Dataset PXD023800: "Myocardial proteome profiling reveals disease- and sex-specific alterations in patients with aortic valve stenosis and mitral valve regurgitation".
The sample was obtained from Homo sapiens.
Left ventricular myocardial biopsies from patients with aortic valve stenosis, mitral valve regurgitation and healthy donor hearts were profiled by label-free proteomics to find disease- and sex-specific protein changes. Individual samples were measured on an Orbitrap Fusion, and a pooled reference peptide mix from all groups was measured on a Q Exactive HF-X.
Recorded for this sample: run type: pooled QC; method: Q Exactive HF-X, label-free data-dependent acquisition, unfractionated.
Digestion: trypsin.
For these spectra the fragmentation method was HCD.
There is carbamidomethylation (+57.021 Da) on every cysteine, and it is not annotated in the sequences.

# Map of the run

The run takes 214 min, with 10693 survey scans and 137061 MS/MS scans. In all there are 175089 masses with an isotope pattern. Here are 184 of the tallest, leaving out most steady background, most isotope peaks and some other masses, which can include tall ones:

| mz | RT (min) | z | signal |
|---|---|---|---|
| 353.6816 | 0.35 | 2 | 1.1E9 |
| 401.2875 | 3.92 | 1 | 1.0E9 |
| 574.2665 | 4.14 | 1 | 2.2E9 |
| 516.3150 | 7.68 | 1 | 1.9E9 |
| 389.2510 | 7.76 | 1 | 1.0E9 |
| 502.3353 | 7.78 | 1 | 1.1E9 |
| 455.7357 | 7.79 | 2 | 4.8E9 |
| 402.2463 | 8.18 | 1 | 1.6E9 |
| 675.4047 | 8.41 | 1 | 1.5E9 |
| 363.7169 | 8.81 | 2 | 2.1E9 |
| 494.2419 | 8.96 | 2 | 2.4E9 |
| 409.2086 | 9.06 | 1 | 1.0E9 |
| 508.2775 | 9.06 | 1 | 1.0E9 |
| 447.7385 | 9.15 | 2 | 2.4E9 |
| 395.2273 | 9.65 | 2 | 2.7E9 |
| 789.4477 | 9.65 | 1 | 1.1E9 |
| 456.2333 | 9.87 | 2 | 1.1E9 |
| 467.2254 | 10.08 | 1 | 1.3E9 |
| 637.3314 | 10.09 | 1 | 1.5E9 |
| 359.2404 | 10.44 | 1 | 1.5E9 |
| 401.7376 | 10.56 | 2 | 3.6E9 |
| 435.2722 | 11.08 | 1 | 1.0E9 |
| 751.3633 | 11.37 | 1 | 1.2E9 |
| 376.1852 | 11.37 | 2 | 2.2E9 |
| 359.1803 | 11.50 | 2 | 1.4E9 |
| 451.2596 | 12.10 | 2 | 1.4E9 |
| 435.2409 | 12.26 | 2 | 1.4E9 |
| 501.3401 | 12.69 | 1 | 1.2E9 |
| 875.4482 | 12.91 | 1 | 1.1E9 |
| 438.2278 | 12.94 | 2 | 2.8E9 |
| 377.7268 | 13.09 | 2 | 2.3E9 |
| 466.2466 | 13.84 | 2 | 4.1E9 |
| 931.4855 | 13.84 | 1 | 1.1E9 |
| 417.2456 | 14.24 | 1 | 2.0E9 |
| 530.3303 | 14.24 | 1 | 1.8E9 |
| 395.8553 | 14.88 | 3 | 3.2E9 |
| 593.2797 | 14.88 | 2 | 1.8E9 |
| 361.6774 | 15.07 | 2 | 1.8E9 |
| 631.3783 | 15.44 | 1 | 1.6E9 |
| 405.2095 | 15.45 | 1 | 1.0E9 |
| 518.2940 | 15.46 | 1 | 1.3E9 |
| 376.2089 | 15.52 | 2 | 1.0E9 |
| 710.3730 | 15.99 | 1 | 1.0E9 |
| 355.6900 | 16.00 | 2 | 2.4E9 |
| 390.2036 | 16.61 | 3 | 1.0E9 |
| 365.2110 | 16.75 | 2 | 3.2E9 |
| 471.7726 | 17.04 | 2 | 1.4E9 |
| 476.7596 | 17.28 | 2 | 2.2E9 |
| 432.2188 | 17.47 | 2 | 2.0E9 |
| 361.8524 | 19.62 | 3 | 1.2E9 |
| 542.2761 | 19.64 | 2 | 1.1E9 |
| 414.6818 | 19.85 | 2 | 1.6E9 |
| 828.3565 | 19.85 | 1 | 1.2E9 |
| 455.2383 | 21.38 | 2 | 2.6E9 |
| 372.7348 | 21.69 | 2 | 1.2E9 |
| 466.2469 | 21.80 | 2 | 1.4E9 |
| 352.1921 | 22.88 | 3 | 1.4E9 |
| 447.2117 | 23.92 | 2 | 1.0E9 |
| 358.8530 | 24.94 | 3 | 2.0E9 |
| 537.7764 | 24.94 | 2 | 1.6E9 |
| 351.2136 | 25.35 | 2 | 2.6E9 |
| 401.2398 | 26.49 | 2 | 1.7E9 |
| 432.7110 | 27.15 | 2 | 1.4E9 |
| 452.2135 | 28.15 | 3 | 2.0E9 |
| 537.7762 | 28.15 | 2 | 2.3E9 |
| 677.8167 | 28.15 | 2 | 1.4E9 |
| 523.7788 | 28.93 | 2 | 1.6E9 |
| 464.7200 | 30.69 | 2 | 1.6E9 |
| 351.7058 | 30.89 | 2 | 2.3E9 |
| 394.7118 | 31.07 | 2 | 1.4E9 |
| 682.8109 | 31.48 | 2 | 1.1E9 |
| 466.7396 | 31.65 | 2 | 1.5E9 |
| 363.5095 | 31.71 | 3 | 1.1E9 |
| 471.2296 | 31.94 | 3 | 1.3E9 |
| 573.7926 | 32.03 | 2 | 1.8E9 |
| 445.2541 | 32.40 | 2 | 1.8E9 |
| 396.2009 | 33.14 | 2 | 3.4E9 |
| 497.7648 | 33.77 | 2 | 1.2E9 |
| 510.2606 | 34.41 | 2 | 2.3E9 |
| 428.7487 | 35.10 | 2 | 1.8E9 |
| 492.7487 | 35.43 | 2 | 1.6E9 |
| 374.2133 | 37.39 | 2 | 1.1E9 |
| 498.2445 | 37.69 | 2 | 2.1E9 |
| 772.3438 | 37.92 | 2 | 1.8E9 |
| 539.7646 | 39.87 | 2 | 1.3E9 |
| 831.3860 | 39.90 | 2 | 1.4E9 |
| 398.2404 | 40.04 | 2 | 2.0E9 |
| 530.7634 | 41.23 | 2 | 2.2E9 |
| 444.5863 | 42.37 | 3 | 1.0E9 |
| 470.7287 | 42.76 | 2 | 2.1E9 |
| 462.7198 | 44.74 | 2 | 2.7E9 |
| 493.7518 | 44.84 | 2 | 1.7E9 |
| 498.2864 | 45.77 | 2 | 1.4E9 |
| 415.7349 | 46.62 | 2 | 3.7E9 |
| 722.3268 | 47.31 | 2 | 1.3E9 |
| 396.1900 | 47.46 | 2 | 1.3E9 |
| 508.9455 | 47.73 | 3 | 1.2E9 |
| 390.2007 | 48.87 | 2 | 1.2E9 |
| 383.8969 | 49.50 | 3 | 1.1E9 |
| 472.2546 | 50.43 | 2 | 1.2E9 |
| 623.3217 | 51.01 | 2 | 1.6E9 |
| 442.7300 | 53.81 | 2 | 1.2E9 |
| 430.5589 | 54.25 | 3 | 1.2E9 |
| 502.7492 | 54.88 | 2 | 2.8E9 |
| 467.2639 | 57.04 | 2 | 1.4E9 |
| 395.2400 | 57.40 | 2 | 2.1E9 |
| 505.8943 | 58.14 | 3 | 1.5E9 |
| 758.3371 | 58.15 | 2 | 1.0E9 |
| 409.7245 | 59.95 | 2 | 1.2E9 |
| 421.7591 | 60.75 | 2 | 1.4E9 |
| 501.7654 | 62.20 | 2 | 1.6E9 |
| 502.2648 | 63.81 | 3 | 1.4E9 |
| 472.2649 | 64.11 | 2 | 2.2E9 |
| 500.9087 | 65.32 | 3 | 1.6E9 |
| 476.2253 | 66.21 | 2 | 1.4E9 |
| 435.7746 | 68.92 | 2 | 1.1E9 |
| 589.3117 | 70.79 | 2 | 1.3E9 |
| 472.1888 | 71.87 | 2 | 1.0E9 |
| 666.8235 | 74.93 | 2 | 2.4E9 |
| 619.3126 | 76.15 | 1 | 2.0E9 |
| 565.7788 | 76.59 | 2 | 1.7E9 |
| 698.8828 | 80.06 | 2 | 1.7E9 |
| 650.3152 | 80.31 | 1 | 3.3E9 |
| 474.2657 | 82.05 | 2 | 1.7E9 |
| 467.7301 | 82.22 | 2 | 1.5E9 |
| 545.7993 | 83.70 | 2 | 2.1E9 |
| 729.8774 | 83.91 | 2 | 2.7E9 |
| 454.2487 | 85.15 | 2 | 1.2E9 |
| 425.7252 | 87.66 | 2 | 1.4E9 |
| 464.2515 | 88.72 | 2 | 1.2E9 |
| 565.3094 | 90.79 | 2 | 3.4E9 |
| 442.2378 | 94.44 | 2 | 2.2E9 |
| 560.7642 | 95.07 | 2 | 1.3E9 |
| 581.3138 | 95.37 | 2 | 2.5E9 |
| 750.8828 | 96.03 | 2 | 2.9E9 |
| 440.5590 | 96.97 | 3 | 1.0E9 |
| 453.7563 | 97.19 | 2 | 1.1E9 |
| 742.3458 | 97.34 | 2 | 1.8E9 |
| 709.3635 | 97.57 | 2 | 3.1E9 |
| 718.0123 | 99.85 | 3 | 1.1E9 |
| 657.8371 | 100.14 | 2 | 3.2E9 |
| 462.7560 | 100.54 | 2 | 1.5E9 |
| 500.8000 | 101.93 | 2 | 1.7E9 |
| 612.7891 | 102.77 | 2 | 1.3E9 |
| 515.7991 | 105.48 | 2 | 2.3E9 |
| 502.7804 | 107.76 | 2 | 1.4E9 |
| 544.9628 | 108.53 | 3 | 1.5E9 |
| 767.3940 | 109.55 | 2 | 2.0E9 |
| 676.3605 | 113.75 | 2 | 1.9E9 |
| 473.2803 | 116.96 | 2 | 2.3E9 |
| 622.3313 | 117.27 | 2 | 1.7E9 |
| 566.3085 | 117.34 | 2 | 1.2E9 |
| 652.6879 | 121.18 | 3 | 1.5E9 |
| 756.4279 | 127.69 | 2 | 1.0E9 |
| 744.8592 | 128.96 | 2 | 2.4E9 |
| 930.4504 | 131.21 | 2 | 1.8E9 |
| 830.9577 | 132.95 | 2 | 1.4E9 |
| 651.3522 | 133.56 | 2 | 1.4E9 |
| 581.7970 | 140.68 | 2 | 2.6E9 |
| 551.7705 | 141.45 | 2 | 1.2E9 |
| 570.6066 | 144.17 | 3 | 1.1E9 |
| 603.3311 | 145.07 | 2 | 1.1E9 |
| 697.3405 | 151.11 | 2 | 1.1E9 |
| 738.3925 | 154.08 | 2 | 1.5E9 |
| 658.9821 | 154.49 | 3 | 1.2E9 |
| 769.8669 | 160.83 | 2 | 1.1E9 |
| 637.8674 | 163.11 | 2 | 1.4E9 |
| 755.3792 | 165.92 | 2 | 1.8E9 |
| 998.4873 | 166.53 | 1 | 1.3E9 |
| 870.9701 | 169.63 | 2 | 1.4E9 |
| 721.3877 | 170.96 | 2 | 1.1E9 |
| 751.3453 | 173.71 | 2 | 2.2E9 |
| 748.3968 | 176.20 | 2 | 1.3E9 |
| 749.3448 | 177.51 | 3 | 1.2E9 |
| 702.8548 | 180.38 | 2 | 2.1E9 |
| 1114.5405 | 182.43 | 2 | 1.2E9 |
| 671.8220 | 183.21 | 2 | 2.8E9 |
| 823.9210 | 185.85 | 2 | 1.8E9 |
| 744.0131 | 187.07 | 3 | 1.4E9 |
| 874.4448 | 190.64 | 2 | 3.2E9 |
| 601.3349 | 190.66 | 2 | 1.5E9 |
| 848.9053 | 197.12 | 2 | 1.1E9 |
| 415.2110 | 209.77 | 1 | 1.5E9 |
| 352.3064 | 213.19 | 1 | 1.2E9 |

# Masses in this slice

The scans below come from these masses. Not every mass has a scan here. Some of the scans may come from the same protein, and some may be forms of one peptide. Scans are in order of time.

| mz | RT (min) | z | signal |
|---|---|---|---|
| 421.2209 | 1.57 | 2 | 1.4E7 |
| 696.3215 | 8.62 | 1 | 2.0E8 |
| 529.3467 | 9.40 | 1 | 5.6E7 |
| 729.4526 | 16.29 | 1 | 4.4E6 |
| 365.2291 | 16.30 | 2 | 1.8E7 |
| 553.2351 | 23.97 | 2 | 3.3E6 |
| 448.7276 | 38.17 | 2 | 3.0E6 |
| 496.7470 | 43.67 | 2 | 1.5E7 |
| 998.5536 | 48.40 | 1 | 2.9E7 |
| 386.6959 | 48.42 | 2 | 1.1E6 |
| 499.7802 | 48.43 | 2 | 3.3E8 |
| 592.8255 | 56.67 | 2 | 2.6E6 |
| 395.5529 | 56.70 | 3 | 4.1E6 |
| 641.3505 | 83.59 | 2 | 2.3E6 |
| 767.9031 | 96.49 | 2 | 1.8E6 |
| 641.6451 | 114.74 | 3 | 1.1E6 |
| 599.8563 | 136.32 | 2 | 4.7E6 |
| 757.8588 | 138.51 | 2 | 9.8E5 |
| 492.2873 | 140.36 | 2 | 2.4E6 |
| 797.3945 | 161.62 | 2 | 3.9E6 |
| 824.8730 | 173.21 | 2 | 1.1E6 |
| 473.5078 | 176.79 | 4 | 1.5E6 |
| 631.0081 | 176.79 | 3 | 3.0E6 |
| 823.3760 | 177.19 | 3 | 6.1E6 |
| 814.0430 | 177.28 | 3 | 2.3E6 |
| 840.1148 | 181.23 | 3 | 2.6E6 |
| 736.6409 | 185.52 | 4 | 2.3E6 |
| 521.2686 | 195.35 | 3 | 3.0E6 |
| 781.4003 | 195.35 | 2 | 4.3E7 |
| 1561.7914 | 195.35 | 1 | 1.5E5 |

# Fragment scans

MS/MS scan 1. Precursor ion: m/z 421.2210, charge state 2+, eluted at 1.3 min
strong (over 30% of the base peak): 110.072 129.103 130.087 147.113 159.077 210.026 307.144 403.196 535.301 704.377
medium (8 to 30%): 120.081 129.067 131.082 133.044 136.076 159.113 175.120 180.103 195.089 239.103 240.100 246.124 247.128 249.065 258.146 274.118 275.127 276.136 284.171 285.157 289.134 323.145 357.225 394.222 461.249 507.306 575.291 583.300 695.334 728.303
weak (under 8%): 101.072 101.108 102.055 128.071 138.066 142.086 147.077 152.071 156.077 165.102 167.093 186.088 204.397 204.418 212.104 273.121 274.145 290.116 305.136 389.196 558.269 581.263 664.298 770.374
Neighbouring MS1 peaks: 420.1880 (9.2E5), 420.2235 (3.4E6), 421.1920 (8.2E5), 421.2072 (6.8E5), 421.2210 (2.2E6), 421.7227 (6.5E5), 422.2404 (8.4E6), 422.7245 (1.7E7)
Peptide call: HGQVLCK 98%
Protein: Trifunctional enzyme subunit alpha, mitochondrial (HADHA, P40939)
Identified fragments: {"y1 +K": 147.113, "y2 +C": 307.144, "y6": 704.377, "b2 +HG": 195.089, "b3 +Q": 323.145, "b5 +VL": 535.301, "b6 +C": 695.334, "y1-H2O": 129.103, "y1-NH3": 130.087, "y2-H2O": 289.134, "y2-NH3": 290.116, "y3-NH3": 403.196, "b3-H2O": 305.136, "a2": 167.093, "a5": 507.306, "GQV internal": 285.157, "imm(Q)": 101.072, "imm(K)": 101.108, "imm(H)": 110.072, "imm(C(cam))": 133.044}

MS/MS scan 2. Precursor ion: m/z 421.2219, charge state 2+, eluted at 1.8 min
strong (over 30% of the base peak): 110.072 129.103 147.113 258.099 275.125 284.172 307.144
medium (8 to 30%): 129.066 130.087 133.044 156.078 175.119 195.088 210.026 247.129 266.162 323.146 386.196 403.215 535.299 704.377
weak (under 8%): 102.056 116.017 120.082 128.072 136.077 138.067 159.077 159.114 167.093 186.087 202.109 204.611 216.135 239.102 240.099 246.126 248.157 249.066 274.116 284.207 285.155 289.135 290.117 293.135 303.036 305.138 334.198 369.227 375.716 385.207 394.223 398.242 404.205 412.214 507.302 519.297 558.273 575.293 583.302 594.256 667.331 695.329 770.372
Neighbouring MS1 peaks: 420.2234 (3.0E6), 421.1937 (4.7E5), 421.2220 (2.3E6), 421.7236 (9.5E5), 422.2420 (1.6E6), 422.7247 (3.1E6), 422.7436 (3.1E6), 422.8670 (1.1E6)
Same precursor as scan 1. Shared peaks include scan 1's b2, b3, b5, b6, y1, y2 and y6.
Peptide call: HGQVLCK 95%
Protein: Trifunctional enzyme subunit alpha, mitochondrial (HADHA, P40939)
Identified fragments: {"y1 +K": 147.113, "y2 +C": 307.144, "y4 +VL": 519.297, "y6 +GQ": 704.377, "b2 +HG": 195.088, "b3 +Q": 323.146, "b5 +VL": 535.299, "b6 +C": 695.329, "y1-H2O": 129.103, "y1-NH3": 130.087, "y2-H2O": 289.135, "y2-NH3": 290.117, "b3-H2O": 305.138, "b4-H2O": 404.205, "a2": 167.093, "a5": 507.302, "a6": 667.331, "precursor-H2O^2+": 412.214, "GQV internal": 285.155, "GQVL internal": 398.242, "imm(H)": 110.072, "imm(C(cam))": 133.044}

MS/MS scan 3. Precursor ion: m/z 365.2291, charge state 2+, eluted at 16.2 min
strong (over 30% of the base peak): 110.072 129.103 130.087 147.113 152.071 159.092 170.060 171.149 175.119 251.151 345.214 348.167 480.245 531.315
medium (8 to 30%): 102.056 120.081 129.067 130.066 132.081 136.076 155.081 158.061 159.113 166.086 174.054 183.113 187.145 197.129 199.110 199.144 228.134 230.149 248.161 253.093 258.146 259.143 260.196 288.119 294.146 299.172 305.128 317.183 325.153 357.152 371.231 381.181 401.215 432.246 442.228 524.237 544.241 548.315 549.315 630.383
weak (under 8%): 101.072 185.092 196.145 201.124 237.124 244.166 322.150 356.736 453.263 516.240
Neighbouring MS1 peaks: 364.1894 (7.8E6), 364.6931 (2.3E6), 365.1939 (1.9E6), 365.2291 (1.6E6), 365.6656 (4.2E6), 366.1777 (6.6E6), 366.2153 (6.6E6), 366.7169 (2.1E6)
Peptide call: VVVSPTK 95%
Protein: Nucleolin (NCL, P19338)
Identified fragments: {"y1 +K": 147.113, "y2 +T": 248.161, "y3 +P": 345.214, "y4 +S": 432.246, "y5 +V": 531.315, "y6 +V": 630.383, "b2 +VV": 199.144, "y1-H2O": 129.103, "y1-NH3": 130.087, "y2-H2O": 230.149, "a2": 171.149}

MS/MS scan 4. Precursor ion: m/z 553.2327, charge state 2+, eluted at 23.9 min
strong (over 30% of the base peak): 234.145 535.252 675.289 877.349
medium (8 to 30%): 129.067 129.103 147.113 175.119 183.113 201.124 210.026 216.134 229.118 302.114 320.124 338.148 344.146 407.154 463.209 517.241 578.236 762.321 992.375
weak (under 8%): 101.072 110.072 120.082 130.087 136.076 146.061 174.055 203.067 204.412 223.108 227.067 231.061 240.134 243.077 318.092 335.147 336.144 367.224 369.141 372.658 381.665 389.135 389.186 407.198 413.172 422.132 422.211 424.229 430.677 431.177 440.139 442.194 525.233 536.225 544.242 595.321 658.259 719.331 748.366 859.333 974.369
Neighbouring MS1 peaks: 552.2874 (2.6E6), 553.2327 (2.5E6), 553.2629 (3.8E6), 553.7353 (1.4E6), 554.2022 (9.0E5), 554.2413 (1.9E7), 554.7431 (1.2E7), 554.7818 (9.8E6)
Peptide call: LDDSPDQCR 99%
Protein: Ankyrin-3 (ANK3, Q12955)
Identified fragments: {"y1 +R": 175.119, "y2 +C": 335.147, "y3 +Q": 463.209, "y4 +D": 578.236, "y5 +P": 675.289, "y5^2+": 338.148, "y6 +S": 762.321, "y6^2+": 381.665, "y7 +D": 877.349, "y8 +D": 992.375, "b2 +LD": 229.118, "b3 +D": 344.146, "b4 +S": 431.177, "y5-NH3": 658.259, "y6-H2O^2+": 372.658, "y7-H2O": 859.333, "y8-H2O": 974.369, "b4-H2O": 413.172, "a2": 201.124, "DS internal": 203.067, "DD internal": 231.061, "DDS internal": 318.092, "imm(Q)": 101.072}

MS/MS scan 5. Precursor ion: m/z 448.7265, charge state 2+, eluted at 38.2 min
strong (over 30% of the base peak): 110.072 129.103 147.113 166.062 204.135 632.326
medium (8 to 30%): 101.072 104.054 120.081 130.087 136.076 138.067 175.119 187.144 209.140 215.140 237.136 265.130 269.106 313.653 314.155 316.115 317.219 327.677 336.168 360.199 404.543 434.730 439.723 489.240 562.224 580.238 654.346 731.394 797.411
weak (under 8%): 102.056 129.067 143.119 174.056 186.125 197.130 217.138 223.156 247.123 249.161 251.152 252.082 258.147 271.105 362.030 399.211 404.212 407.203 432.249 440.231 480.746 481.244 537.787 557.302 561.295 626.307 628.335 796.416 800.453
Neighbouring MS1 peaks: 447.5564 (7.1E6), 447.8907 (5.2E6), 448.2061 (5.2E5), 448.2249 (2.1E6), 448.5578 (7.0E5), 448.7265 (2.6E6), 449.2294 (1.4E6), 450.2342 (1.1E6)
Peptide call: (fo)-HVAEDLGK 90%
Protein: Trifunctional enzyme subunit alpha, mitochondrial (HADHA, P40939)
Identified fragments: {"y1 +K": 147.113, "y2 +G": 204.135, "y3 +L": 317.219, "y4 +D": 432.249, "y5 +E": 561.295, "y6 +A": 632.326, "y7 +V": 731.394, "b1 +(fo)-H": 166.062, "b2 +V": 265.130, "b3 +A": 336.168, "b5 +ED": 580.238, "y1-H2O": 129.103, "y1-NH3": 130.087, "y2-H2O": 186.125, "b2-H2O": 247.123, "b5-H2O": 562.224, "a1": 138.067, "a2": 237.136, "precursor-H2O^2+": 439.723, "AED internal": 316.115, "imm(E)": 102.056, "imm(H)": 110.072}

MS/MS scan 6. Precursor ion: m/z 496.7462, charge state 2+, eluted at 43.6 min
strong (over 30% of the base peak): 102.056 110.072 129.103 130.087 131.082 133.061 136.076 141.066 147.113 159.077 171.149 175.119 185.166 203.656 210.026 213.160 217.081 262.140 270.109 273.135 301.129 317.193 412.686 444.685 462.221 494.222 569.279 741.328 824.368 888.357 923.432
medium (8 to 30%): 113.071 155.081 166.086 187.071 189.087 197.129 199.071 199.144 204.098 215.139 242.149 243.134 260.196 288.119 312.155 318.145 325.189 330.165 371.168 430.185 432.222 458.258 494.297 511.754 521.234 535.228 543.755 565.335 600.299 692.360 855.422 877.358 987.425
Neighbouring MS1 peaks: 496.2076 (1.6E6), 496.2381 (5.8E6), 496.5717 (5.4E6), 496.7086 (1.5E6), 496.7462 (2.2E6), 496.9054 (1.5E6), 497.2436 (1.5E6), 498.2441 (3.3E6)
Peptide call: HYFSPVDK 98%
Protein: Trifunctional enzyme subunit alpha, mitochondrial (HADHA, P40939)
Identified fragments: {"y1 +K": 147.113, "y2 +D": 262.140, "y4 +PV": 458.258, "y6 +FS": 692.360, "y7 +Y": 855.422, "b2 +HY": 301.129, "b4 +FS": 535.228, "y1-H2O": 129.103, "y1-NH3": 130.087, "b3-H2O": 430.185, "a2": 273.135, "PVD internal": 312.155, "imm(H)": 110.072, "imm(Y)": 136.076}

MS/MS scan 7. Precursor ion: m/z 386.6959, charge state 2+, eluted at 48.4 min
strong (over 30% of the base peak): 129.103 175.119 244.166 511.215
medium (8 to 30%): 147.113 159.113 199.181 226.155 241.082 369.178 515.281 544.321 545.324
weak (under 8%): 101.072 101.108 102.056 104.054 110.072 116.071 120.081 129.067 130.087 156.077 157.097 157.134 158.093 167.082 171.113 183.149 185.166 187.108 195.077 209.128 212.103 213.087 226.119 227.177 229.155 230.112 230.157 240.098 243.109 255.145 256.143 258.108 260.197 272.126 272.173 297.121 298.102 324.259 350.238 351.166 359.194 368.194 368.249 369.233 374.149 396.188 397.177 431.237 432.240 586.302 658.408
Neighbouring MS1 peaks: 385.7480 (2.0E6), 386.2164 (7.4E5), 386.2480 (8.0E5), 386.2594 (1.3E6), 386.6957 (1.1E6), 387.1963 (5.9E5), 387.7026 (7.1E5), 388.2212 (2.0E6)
Peptide call: QEGVDPK 95%
Protein: Trifunctional enzyme subunit alpha, mitochondrial (HADHA, P40939)
Identified fragments: {"y1 +K": 147.113, "y2 +P": 244.166, "y3 +D": 359.194, "y5 +GV": 515.281, "b2 +QE": 258.108, "y1-H2O": 129.103, "y1-NH3": 130.087, "y2-H2O": 226.155, "b2-H2O": 240.098, "b2-NH3": 241.082, "b3-H2O": 297.121, "b3-NH3": 298.102, "b4-H2O": 396.188, "b4-NH3": 397.177, "b5-H2O": 511.215, "a1": 101.072, "a2": 230.112, "GV internal": 157.097, "DP internal": 213.087, "GVD internal": 272.126, "GVDP internal": 369.178, "imm(K)": 101.108, "imm(E)": 102.056}

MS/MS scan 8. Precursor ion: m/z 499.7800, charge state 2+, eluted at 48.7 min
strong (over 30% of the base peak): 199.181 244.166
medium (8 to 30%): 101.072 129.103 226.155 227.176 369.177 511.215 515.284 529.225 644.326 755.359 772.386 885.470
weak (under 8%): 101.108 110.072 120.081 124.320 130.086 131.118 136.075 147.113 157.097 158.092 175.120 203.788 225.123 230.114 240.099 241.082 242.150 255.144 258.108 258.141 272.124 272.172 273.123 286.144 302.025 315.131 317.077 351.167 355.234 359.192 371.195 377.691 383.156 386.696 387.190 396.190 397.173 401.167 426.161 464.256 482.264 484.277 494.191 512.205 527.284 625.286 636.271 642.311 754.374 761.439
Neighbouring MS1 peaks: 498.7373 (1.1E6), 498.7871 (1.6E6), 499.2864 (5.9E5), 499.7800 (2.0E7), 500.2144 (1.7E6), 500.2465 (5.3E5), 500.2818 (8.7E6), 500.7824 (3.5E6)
Compared with scan 7, the neutral mass is about 226.17 Da heavier. Shared peaks include scan 7's y1, y2, y3 and y5. Shifted by that mass: scan 7's b2 to 484.277 (b4 here).
Peptide call: ILQEGVDPK 99%
Protein: Trifunctional enzyme subunit alpha, mitochondrial (HADHA, P40939)
Identified fragments: {"y1 +K": 147.113, "y2 +P": 244.166, "y3 +D": 359.192, "y5 +GV": 515.284, "y6 +E": 644.326, "y7 +Q": 772.386, "y7^2+": 386.696, "y8 +L": 885.470, "b2 +IL": 227.176, "b3 +Q": 355.234, "b4 +E": 484.277, "y1-H2O": 129.103, "y1-NH3": 130.086, "y2-H2O": 226.155, "y7-H2O": 754.374, "y7-NH3": 755.359, "y7-H2O^2+": 377.691, "a2": 199.181, "GV internal": 157.097, "QE-CO internal": 230.114, "QE-H2O internal": 240.099, "LQ internal": 242.150, "QE internal": 258.108, "GVD internal": 272.124, "QEG internal": 315.131, "GVDP internal": 369.177, "LQE internal": 371.195, "EGVD internal": 401.167, "imm(Q)": 101.072, "imm(K)": 101.108}

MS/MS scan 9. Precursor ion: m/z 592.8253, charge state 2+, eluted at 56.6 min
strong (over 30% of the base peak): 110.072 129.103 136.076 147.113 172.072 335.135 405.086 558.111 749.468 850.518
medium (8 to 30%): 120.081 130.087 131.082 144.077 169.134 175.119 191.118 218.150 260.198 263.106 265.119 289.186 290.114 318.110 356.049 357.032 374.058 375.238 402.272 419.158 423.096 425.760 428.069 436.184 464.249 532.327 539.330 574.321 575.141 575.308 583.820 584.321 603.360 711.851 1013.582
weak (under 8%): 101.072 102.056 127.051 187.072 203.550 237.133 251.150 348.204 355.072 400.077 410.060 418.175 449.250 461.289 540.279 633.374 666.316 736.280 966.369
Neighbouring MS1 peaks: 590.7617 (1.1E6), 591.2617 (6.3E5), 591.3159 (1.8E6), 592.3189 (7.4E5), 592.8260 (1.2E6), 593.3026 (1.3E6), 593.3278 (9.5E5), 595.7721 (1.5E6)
Peptide call: NGYTPLHIAAK 99%
Protein: Ankyrin-3 (ANK3, Q12955) (or a close relative)
Identified fragments: {"y1 +K": 147.113, "y2 +A": 218.150, "y3 +A": 289.186, "y4 +I": 402.272, "y5 +H": 539.330, "y7 +PL": 749.468, "y7^2+": 375.238, "y8 +T": 850.518, "y8^2+": 425.760, "y9 +Y": 1013.582, "b2 +NG": 172.072, "b3 +Y": 335.135, "b4 +T": 436.184, "y1-H2O": 129.103, "y1-NH3": 130.087, "b3-NH3": 318.110, "b4-H2O": 418.175, "b4-NH3": 419.158, "a2": 144.077, "precursor-H2O^2+": 583.820, "LH internal": 251.150, "YT internal": 265.119, "PLH internal": 348.204, "TPLH internal": 449.250, "PLHI internal": 461.289, "PLHIA internal": 532.327, "PLHIAA internal": 603.360, "imm(H)": 110.072, "imm(Y)": 136.076}

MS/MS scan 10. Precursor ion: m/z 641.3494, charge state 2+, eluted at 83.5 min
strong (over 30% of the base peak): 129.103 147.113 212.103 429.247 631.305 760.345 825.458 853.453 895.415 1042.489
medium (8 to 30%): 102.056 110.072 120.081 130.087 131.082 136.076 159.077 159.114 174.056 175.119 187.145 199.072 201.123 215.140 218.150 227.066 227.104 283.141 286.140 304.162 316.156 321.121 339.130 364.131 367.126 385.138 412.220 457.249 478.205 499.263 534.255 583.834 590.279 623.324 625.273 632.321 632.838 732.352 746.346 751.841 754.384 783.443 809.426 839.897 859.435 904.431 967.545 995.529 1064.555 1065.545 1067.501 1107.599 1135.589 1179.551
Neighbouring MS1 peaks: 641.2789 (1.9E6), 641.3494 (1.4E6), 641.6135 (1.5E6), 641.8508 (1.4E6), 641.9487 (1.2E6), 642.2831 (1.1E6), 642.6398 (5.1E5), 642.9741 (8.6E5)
Peptide call: DINRPGTVPNAK 99%
Protein: Protein NDRG4 (NDRG4, Q9ULP0)
Identified fragments: {"y1 +K": 147.113, "y2 +A": 218.150, "y4 +PN": 429.247, "y8": 783.443, "y11^2+ +INR": 583.834, "b4": 499.263, "b7 +PGT": 754.384, "b8 +V": 853.453, "b10 +PN": 1064.555, "b11 +A": 1135.589, "y1-H2O": 129.103, "y1-NH3": 130.087, "y4-NH3": 412.220, "a2": 201.123, "a8": 825.458, "a11": 1107.599, "precursor-NH3^2+": 632.838, "PNA internal": 283.141}

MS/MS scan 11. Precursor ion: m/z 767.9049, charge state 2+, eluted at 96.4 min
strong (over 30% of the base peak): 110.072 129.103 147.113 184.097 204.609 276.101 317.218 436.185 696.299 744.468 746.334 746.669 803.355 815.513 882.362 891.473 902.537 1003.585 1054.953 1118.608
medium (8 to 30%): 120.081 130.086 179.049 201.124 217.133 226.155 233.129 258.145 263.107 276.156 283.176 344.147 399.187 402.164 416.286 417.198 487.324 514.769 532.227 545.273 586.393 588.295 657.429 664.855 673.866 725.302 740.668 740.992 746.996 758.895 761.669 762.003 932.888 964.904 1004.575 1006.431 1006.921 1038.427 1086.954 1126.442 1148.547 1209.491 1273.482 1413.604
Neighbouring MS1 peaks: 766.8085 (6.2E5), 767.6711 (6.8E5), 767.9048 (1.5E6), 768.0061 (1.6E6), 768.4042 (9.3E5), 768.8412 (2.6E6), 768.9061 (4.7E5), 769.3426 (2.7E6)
Peptide call: TSK(succ)DTSASAVAVGLK 90%
Protein: Trifunctional enzyme subunit alpha, mitochondrial (HADHA, P40939)
Identified fragments: {"y1 +K": 147.113, "y3 +GL": 317.218, "y4 +V": 416.286, "y5 +A": 487.324, "y6 +V": 586.393, "y7 +A": 657.429, "y8 +S": 744.468, "y9 +A": 815.513, "y10 +S": 902.537, "y11 +T": 1003.585, "y12 +D": 1118.608, "y13^2+ +K(succ)": 673.866, "b3 +TSK(succ)": 417.198, "b4 +D": 532.227, "y1-H2O": 129.103, "y1-NH3": 130.086, "y13-H2O^2+": 664.855, "b3-H2O": 399.187, "precursor-H2O^2+": 758.895, "SAV internal": 258.145}

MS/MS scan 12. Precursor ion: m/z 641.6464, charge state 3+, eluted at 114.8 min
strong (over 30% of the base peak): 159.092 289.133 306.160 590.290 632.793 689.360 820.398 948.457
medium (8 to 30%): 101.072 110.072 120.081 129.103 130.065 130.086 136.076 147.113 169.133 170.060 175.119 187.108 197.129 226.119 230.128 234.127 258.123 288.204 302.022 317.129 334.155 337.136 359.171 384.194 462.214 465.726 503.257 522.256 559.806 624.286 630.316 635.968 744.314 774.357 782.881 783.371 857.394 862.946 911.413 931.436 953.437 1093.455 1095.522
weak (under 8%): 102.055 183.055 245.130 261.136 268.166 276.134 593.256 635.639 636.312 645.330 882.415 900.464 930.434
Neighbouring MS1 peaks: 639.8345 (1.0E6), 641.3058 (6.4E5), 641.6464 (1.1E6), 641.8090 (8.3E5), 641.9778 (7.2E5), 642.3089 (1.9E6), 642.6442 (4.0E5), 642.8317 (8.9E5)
Peptide call: QFT(-h2o)PCQLLADHANSPNK 90%
Protein: Trifunctional enzyme subunit alpha, mitochondrial (HADHA, P40939)
Identified fragments: {"y1 +K": 147.113, "y6": 630.316, "y7^2+ +H": 384.194, "y8 +D": 882.415, "y9 +A": 953.437, "y14^2+": 782.881, "y14^3+": 522.256, "b2 +QF": 276.134, "b3 +T(-h2o)": 359.171, "b6 +PCQ": 744.314, "b7 +L": 857.394, "b14^2+": 783.371, "y1-H2O": 129.103, "y1-NH3": 130.086, "y12-H2O^2+": 645.330, "b2-H2O": 258.123, "b14-H2O^2+": 774.357, "a1": 101.072, "precursor-H2O^3+": 635.639, "precursor-NH3^3+": 635.968, "imm(H)": 110.072, "imm(F)": 120.081}

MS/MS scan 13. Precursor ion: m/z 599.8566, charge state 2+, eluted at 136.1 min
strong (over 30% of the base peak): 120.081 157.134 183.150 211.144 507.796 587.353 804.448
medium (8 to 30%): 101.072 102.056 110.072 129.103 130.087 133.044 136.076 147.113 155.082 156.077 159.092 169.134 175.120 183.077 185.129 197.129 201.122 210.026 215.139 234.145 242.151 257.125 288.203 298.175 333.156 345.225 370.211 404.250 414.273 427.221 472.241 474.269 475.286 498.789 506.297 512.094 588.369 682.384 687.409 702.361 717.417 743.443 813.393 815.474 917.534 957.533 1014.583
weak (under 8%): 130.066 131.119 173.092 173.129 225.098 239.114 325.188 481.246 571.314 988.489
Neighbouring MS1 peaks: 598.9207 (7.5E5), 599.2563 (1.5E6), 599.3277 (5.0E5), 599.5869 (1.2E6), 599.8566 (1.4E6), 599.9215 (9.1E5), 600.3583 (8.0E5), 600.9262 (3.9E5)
Peptide call: ALPISEIAAVSK 99%
Protein: Trifunctional enzyme subunit alpha, mitochondrial (HADHA, P40939)
Identified fragments: {"y1 +K": 147.113, "y2 +S": 234.145, "y4 +AV": 404.250, "y5 +A": 475.286, "y6 +I": 588.369, "y7 +E": 717.417, "y8 +S": 804.448, "y9 +I": 917.534, "y10 +P": 1014.583, "y10^2+": 507.796, "b2 +AL": 185.129, "y1-H2O": 129.103, "y1-NH3": 130.087, "y10-H2O^2+": 498.789, "a2": 157.134, "AAV internal": 242.151, "PIS internal": 298.175, "PISE internal": 427.221, "imm(E)": 102.056}

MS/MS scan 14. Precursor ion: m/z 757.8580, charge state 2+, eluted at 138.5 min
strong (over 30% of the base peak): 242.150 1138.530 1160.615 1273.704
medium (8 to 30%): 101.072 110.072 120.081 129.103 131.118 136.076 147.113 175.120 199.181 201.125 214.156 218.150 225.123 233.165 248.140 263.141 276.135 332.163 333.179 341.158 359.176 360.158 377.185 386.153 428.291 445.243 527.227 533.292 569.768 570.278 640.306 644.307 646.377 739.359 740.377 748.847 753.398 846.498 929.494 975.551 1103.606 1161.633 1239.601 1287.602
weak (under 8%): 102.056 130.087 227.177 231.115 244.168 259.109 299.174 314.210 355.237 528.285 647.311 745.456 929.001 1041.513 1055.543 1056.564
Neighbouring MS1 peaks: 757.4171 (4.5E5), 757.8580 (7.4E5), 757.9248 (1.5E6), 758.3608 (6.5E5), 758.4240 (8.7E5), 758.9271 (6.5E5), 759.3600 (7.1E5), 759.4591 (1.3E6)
Peptide call: QFTPCQLLADHAN 99%
Protein: Trifunctional enzyme subunit alpha, mitochondrial (HADHA, P40939)
Identified fragments: {"y3 +HAN": 341.158, "y5 +AD": 527.227, "y6 +L": 640.306, "y7 +L": 753.398, "y10 +PCQ": 1138.530, "y10^2+": 569.768, "y11 +T": 1239.601, "b2 +QF": 276.135, "b3 +T": 377.185, "b2-NH3": 259.109, "b3-H2O": 359.176, "b3-NH3": 360.158, "b9-H2O": 1041.513, "b11-H2O^2+": 647.311, "a1": 101.072, "a2": 248.140, "precursor-H2O^2+": 748.847, "QLL internal": 355.237, "PCQ internal": 386.153, "imm(H)": 110.072, "imm(F)": 120.081}

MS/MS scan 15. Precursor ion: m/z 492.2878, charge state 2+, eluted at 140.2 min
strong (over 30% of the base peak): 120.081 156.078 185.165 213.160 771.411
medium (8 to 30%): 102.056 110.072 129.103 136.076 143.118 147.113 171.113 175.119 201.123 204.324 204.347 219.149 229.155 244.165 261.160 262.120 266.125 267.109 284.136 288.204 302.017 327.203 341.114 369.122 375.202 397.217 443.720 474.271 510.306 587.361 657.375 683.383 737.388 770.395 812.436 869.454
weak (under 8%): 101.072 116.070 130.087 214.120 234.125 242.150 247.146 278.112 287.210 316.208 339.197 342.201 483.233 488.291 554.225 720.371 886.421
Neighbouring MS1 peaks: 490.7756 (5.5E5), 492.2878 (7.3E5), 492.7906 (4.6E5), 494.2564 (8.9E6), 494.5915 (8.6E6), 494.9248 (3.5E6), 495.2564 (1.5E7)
Peptide call: IVNFLLQH 99%
Protein: Ankyrin-3 (ANK3, Q12955)
Identified fragments: {"y1 +H": 156.078, "y2 +Q": 284.136, "y3 +L": 397.217, "y4 +L": 510.306, "y5 +F": 657.375, "y6 +N": 771.411, "b2 +IV": 213.160, "b3 +N": 327.203, "b4 +F": 474.271, "b5 +L": 587.361, "y2-H2O": 266.125, "y2-NH3": 267.109, "y4-NH3^2+": 247.146, "a2": 185.165, "VN internal": 214.120, "NF-CO internal": 234.125, "LQ internal": 242.150, "FL internal": 261.160, "NF internal": 262.120, "NFL internal": 375.202, "NFLL internal": 488.291, "imm(Q)": 101.072, "imm(H)": 110.072, "imm(F)": 120.081}

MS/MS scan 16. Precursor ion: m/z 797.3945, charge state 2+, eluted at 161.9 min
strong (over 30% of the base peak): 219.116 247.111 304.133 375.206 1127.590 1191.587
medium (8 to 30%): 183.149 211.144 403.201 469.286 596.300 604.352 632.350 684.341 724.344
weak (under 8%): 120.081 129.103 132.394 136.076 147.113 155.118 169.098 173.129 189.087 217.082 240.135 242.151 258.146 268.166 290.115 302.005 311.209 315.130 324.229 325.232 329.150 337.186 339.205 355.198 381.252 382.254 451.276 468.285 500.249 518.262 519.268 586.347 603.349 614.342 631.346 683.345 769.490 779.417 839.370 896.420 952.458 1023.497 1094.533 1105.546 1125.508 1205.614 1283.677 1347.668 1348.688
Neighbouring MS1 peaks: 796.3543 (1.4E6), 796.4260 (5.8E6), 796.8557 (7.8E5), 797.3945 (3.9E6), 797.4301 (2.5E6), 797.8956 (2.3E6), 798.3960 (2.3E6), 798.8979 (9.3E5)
Peptide call: M(ox)VGVPAALDMM(ox)LTGR 50%; or M(ox)VGVPAALDM(ox)MLTGR 45%
Too few site-determining ions to place the modification firmly.
Protein: Trifunctional enzyme subunit alpha, mitochondrial (HADHA, P40939)
Identified fragments, assuming the first: {"y6": 724.344, "y7 +D": 839.370, "y8 +L": 952.458, "y9 +A": 1023.497, "y10 +A": 1094.533, "y11 +P": 1191.587, "y11^2+": 596.300, "y13 +GV": 1347.668, "b2 +M(ox)V": 247.111, "b3 +G": 304.133, "b4 +V": 403.201, "b5 +P": 500.249, "y11-CH4SO": 1127.590, "y13-CH4SO": 1283.677, "b3-CH4SO": 240.135, "b4-CH4SO": 339.205, "a2": 219.116, "a4": 375.206, "PA internal": 169.098, "VPA internal": 268.166}

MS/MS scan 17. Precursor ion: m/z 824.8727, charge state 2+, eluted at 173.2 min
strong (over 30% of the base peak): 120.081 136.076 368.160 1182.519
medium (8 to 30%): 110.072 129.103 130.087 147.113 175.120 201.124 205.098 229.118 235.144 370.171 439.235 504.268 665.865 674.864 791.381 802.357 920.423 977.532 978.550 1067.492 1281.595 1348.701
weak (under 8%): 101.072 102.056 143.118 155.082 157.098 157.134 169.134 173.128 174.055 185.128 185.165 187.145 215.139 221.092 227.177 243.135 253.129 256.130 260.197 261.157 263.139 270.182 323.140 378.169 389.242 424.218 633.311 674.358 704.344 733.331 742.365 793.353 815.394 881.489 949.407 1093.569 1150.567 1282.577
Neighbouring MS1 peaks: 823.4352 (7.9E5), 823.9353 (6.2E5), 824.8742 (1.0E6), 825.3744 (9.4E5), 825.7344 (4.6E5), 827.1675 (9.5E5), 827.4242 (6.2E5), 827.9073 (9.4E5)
Peptide call: FGYVDFESAEDLEK 98%
Protein: Nucleolin (NCL, P19338)
Identified fragments: {"y1 +K": 147.113, "y3 +LE": 389.242, "y4 +D": 504.268, "y5 +E": 633.311, "y6 +A": 704.344, "y7 +S": 791.381, "y8 +E": 920.423, "y9 +F": 1067.492, "y10 +D": 1182.519, "y11 +V": 1281.595, "b2 +FG": 205.098, "b3 +Y": 368.160, "y1-H2O": 129.103, "y1-NH3": 130.087, "DL-CO internal": 201.124, "LE-CO internal": 215.139, "GY internal": 221.092, "DL internal": 229.118, "YV-CO internal": 235.144, "LE internal": 243.135, "YV internal": 263.139, "YVD internal": 378.169, "imm(E)": 102.056, "imm(F)": 120.081, "imm(Y)": 136.076}

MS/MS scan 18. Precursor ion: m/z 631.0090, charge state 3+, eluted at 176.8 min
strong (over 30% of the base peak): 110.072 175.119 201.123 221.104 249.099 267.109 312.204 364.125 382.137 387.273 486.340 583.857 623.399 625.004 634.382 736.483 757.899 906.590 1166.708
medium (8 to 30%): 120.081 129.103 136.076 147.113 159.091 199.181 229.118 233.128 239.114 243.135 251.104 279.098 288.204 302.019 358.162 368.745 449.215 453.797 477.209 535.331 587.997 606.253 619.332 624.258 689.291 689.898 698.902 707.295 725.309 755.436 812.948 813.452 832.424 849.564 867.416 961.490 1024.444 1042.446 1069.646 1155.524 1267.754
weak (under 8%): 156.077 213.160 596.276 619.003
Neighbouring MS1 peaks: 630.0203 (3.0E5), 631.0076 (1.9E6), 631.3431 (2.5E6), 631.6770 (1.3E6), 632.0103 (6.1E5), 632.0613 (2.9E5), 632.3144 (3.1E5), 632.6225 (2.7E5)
Peptide call: EHDIETPYGLLHVVIR 99%
Protein: Protein NDRG4 (NDRG4, Q9ULP0)
Identified fragments: {"y1 +R": 175.119, "y2 +I": 288.204, "y3 +V": 387.273, "y4 +V": 486.340, "y5 +H": 623.399, "y5^2+": 312.204, "y6 +L": 736.483, "y6^2+": 368.745, "y7 +L": 849.564, "y8 +G": 906.590, "y8^2+": 453.797, "y9 +Y": 1069.646, "y9^2+": 535.331, "y10 +P": 1166.708, "y10^2+": 583.857, "y11 +T": 1267.754, "y11^2+": 634.382, "y12^2+ +E": 698.902, "y13^2+ +I": 755.436, "y14^2+ +D": 812.948, "y15^3+ +H": 587.997, "b2 +EH": 267.109, "b3 +D": 382.137, "b5 +IE": 624.258, "b6 +T": 725.309, "b9 +PYG": 1042.446, "b10 +L": 1155.524, "y12-H2O^2+": 689.898, "b2-H2O": 249.099, "b3-H2O": 364.125, "b4-H2O": 477.209, "b5-H2O": 606.253, "b6-H2O": 707.295, "b9-H2O": 1024.444, "a2": 239.114, "precursor-H2O^3+": 625.004, "DI-CO internal": 201.123, "VI internal": 213.160, "DI internal": 229.118, "IE internal": 243.135, "DIE internal": 358.162, "imm(H)": 110.072, "imm(Y)": 136.076, "y14^2+ M+1": 813.452}

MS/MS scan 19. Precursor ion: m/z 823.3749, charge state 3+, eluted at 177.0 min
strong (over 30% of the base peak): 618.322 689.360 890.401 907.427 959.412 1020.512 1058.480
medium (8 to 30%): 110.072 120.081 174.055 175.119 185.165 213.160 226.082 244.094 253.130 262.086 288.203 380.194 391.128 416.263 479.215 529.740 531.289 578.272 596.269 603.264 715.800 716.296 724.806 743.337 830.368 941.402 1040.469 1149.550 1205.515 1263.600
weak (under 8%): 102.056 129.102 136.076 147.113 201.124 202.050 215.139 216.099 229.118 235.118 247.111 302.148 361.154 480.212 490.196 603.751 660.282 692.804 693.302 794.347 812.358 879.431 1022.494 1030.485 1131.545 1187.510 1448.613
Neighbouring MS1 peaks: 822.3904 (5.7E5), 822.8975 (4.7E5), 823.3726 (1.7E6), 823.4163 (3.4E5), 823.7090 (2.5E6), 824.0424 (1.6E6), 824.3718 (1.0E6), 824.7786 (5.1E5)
Peptide call: ELHSEFSEVM(ox)NEIW(diox)ASDQIR 90%
Protein: Trifunctional enzyme subunit alpha, mitochondrial (HADHA, P40939)
Identified fragments: {"y1 +R": 175.119, "y2 +I": 288.203, "y3 +Q": 416.263, "y4 +D": 531.289, "y5 +S": 618.322, "y6 +A": 689.360, "y7 +W(diox)": 907.427, "y8 +I": 1020.512, "y9 +E": 1149.550, "y10 +N": 1263.600, "b3 +ELH": 380.194, "b5 +SE": 596.269, "b6 +F": 743.337, "b7 +S": 830.368, "b8 +E": 959.412, "b8^2+": 480.212, "b9 +V": 1058.480, "b9^2+": 529.740, "b10 +M(ox)": 1205.515, "b10^2+": 603.264, "b11^2+ +N": 660.282, "b12 +E": 1448.613, "b12^2+": 724.806, "y7-NH3": 890.401, "y9-H2O": 1131.545, "b7-H2O": 812.358, "b8-H2O": 941.402, "b9-H2O": 1040.469, "b10-H2O": 1187.510, "b12-H2O^2+": 715.800, "b12-NH3^2+": 716.296, "a1": 102.056, "a2": 215.139, "a9": 1030.485, "EV-CO internal": 201.124, "NE-CO internal": 216.099, "NE-H2O internal": 226.082, "EV internal": 229.118, "NE internal": 244.094, "VM(ox) internal": 247.111, "M(ox)N internal": 262.086, "VM(ox)N internal": 361.154, "M(ox)NE internal": 391.128, "EVM(ox)N internal": 490.196, "imm(H)": 110.072, "imm(F)": 120.081}

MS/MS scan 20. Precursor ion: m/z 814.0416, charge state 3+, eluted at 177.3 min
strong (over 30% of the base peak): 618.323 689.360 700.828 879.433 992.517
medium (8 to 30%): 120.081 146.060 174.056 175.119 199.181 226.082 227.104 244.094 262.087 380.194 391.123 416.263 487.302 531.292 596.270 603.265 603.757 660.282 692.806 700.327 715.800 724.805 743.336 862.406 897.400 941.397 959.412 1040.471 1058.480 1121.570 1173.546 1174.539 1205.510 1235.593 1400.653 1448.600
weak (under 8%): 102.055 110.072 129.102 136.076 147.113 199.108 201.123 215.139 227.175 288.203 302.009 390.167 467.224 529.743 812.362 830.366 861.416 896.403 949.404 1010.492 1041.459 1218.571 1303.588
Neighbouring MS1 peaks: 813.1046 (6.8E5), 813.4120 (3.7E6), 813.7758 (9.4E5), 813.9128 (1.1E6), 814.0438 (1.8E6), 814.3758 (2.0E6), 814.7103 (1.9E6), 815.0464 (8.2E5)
Against scan 19, this peptide measures about 28.00 Da lighter. Shared peaks include scan 19's b12, b12^2+, y1, y2, y3, y4, y5 and y6. Shifted by that mass: that scan's y7 to 879.433, y8 to 992.517, y9 to 1121.570, y10 to 1235.593.
Peptide call: ELHSEFSEVM(ox)NEIW(kyn)ASDQIR 90%
Protein: Trifunctional enzyme subunit alpha, mitochondrial (HADHA, P40939)
Identified fragments: {"y1 +R": 175.119, "y2 +I": 288.203, "y3 +Q": 416.263, "y4 +D": 531.292, "y5 +S": 618.323, "y6 +A": 689.360, "y7 +W(kyn)": 879.433, "y8 +I": 992.517, "y9 +E": 1121.570, "y10 +N": 1235.593, "b3 +ELH": 380.194, "b4 +S": 467.224, "b5 +E": 596.270, "b6 +F": 743.336, "b7 +S": 830.366, "b8 +E": 959.412, "b9 +V": 1058.480, "b9^2+": 529.743, "b10 +M(ox)": 1205.510, "b10^2+": 603.265, "b11^2+ +N": 660.282, "b12 +E": 1448.600, "b12^2+": 724.805, "y7-H2O": 861.416, "y7-NH3": 862.406, "y10-NH3": 1218.571, "b7-H2O": 812.362, "b8-H2O": 941.397, "b9-H2O": 1040.471, "b12-H2O^2+": 715.800, "a1": 102.055, "a2": 215.139, "NE-H2O internal": 226.082, "NE internal": 244.094, "M(ox)N internal": 262.087, "imm(H)": 110.072, "imm(F)": 120.081}

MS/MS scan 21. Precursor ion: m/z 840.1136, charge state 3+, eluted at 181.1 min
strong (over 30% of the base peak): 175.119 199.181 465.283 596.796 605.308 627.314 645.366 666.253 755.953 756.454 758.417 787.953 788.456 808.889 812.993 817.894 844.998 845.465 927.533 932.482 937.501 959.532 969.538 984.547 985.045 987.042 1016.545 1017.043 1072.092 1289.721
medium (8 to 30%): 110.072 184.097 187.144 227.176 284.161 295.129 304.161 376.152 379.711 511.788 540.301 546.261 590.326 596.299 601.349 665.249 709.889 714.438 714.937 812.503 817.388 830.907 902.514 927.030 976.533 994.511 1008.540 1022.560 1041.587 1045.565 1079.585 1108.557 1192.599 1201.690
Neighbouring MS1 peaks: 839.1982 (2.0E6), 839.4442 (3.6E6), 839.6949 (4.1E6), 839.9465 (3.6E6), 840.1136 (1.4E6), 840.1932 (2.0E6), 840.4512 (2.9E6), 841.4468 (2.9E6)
Peptide call: K(succ)M(ox)GLVDQLVEPLGPGLKPPEER 40%
Protein: Trifunctional enzyme subunit alpha, mitochondrial (HADHA, P40939), if the peptide is right
Identified fragments: {"y1 +R": 175.119, "y2 +E": 304.161, "y5 +PPE": 627.314, "y9": 1022.560, "y9^2+": 511.788, "y10 +G": 1079.585, "y10^2+": 540.301, "y12 +PL": 1289.721, "y12^2+": 645.366, "y13^2+ +E": 709.889, "y17^2+": 937.501, "y18^2+ +V": 987.042, "y20^2+ +GL": 1072.092, "b2 +K(succ)M(ox)": 376.152, "b4 +GL": 546.261}

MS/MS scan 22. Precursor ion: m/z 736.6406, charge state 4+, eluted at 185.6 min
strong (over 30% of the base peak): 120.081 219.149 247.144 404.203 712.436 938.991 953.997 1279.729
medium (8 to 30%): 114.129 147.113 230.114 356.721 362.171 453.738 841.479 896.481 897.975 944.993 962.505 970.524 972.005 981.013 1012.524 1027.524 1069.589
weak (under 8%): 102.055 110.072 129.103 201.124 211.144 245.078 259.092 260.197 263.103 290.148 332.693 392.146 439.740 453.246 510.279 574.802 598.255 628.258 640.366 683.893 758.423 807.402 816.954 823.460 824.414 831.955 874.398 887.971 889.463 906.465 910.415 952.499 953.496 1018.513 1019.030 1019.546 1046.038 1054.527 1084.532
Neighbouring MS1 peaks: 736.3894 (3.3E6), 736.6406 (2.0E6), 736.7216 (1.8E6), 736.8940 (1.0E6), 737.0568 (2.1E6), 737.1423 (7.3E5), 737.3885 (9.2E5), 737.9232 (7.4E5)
Peptide call: no confident match

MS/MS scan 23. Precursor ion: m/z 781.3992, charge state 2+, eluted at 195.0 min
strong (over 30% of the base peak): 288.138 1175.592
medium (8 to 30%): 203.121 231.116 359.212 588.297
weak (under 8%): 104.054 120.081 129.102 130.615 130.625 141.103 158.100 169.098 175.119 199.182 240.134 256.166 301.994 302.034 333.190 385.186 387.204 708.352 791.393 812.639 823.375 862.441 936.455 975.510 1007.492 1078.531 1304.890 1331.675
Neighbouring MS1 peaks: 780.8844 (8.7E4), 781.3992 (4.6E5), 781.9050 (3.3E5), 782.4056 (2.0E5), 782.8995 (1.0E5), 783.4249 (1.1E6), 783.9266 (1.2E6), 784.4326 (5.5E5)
Peptide call: MVGVPAALDMMLTGR 99%
Protein: Trifunctional enzyme subunit alpha, mitochondrial (HADHA, P40939)
Identified fragments: {"y1 +R": 175.119, "y3 +TG": 333.190, "y6 +MML": 708.352, "y7 +D": 823.375, "y8 +L": 936.455, "y9 +A": 1007.492, "y10 +A": 1078.531, "y11 +P": 1175.592, "y11^2+": 588.297, "y13 +GV": 1331.675, "b2 +MV": 231.116, "b3 +G": 288.138, "b4 +V": 387.204, "a2": 203.121, "a4": 359.212, "PA-CO internal": 141.103, "PA internal": 169.098, "PAA internal": 240.134, "VGV internal": 256.166, "imm(M)": 104.054}

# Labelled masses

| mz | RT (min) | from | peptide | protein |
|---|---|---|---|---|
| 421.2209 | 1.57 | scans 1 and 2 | HGQVLCK | HADHA |
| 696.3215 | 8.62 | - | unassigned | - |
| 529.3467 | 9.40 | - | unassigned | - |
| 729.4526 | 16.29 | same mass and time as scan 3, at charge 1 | VVVSPTK | NCL |
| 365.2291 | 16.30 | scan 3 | VVVSPTK | NCL |
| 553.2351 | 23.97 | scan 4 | LDDSPDQCR | ANK3 |
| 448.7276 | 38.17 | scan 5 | (fo)-HVAEDLGK | HADHA |
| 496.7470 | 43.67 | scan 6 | HYFSPVDK | HADHA |
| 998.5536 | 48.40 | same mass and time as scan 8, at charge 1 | ILQEGVDPK | HADHA |
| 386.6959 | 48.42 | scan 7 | QEGVDPK | HADHA |
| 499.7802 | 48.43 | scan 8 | ILQEGVDPK | HADHA |
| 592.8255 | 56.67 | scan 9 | NGYTPLHIAAK | ANK3 (or a close relative) |
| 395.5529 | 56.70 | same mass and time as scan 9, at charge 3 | NGYTPLHIAAK | ANK3 (or a close relative) |
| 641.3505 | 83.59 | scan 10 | DINRPGTVPNAK | NDRG4 |
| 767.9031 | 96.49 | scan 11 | TSK(succ)DTSASAVAVGLK | HADHA |
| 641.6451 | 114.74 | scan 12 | QFT(-h2o)PCQLLADHANSPNK | HADHA |
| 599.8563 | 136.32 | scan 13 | ALPISEIAAVSK | HADHA |
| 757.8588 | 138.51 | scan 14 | QFTPCQLLADHAN | HADHA |
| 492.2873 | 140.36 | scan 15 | IVNFLLQH | ANK3 |
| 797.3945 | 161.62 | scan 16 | M(ox)VGVPAALDMM(ox)LTGR (site uncertain) | HADHA |
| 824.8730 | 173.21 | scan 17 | FGYVDFESAEDLEK | NCL |
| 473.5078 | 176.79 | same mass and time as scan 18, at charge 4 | EHDIETPYGLLHVVIR | NDRG4 |
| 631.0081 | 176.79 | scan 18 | EHDIETPYGLLHVVIR | NDRG4 |
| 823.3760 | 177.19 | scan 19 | ELHSEFSEVM(ox)NEIW(diox)ASDQIR | HADHA |
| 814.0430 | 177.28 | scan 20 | ELHSEFSEVM(ox)NEIW(kyn)ASDQIR | HADHA |
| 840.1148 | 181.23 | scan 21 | K(succ)M(ox)GLVDQLVEPLGPGLKPPEER (only a guess) | HADHA, if the peptide is right |
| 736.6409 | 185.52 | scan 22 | unassigned | - |
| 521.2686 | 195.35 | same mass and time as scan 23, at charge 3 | MVGVPAALDMMLTGR | HADHA |
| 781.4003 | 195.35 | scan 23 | MVGVPAALDMMLTGR | HADHA |
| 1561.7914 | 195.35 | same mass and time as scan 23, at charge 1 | MVGVPAALDMMLTGR | HADHA |

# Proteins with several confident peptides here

- Scans 1, 2, 5, 6, 7, 8, 11, 12, 13, 14, 16, 19, 20 and 23: 11 peptides of Trifunctional enzyme subunit alpha, mitochondrial (HADHA, P40939). These scans cover residues 67-86, 191-205, 344-350, 478-489, 498-505, 517-531, 561-569, 598-605 and 743-759 of its 763 residues. Scan 21 may belong here too.
- Scans 3 and 17: 2 peptides of Nucleolin (NCL, P19338). These scans cover residues 64-70 and 349-362 of its 710 residues.
- Scans 4, 9 and 15: 3 peptides of Ankyrin-3 (ANK3, Q12955). These scans cover residues 630-640, 745-752 and 4226-4234 of its 4377 residues. 1 of the peptides could also come from a close relative.
- Scans 10 and 18: 2 peptides of Protein NDRG4 (NDRG4, Q9ULP0). These scans cover residues 8-23 and 212-223 of its 352 residues.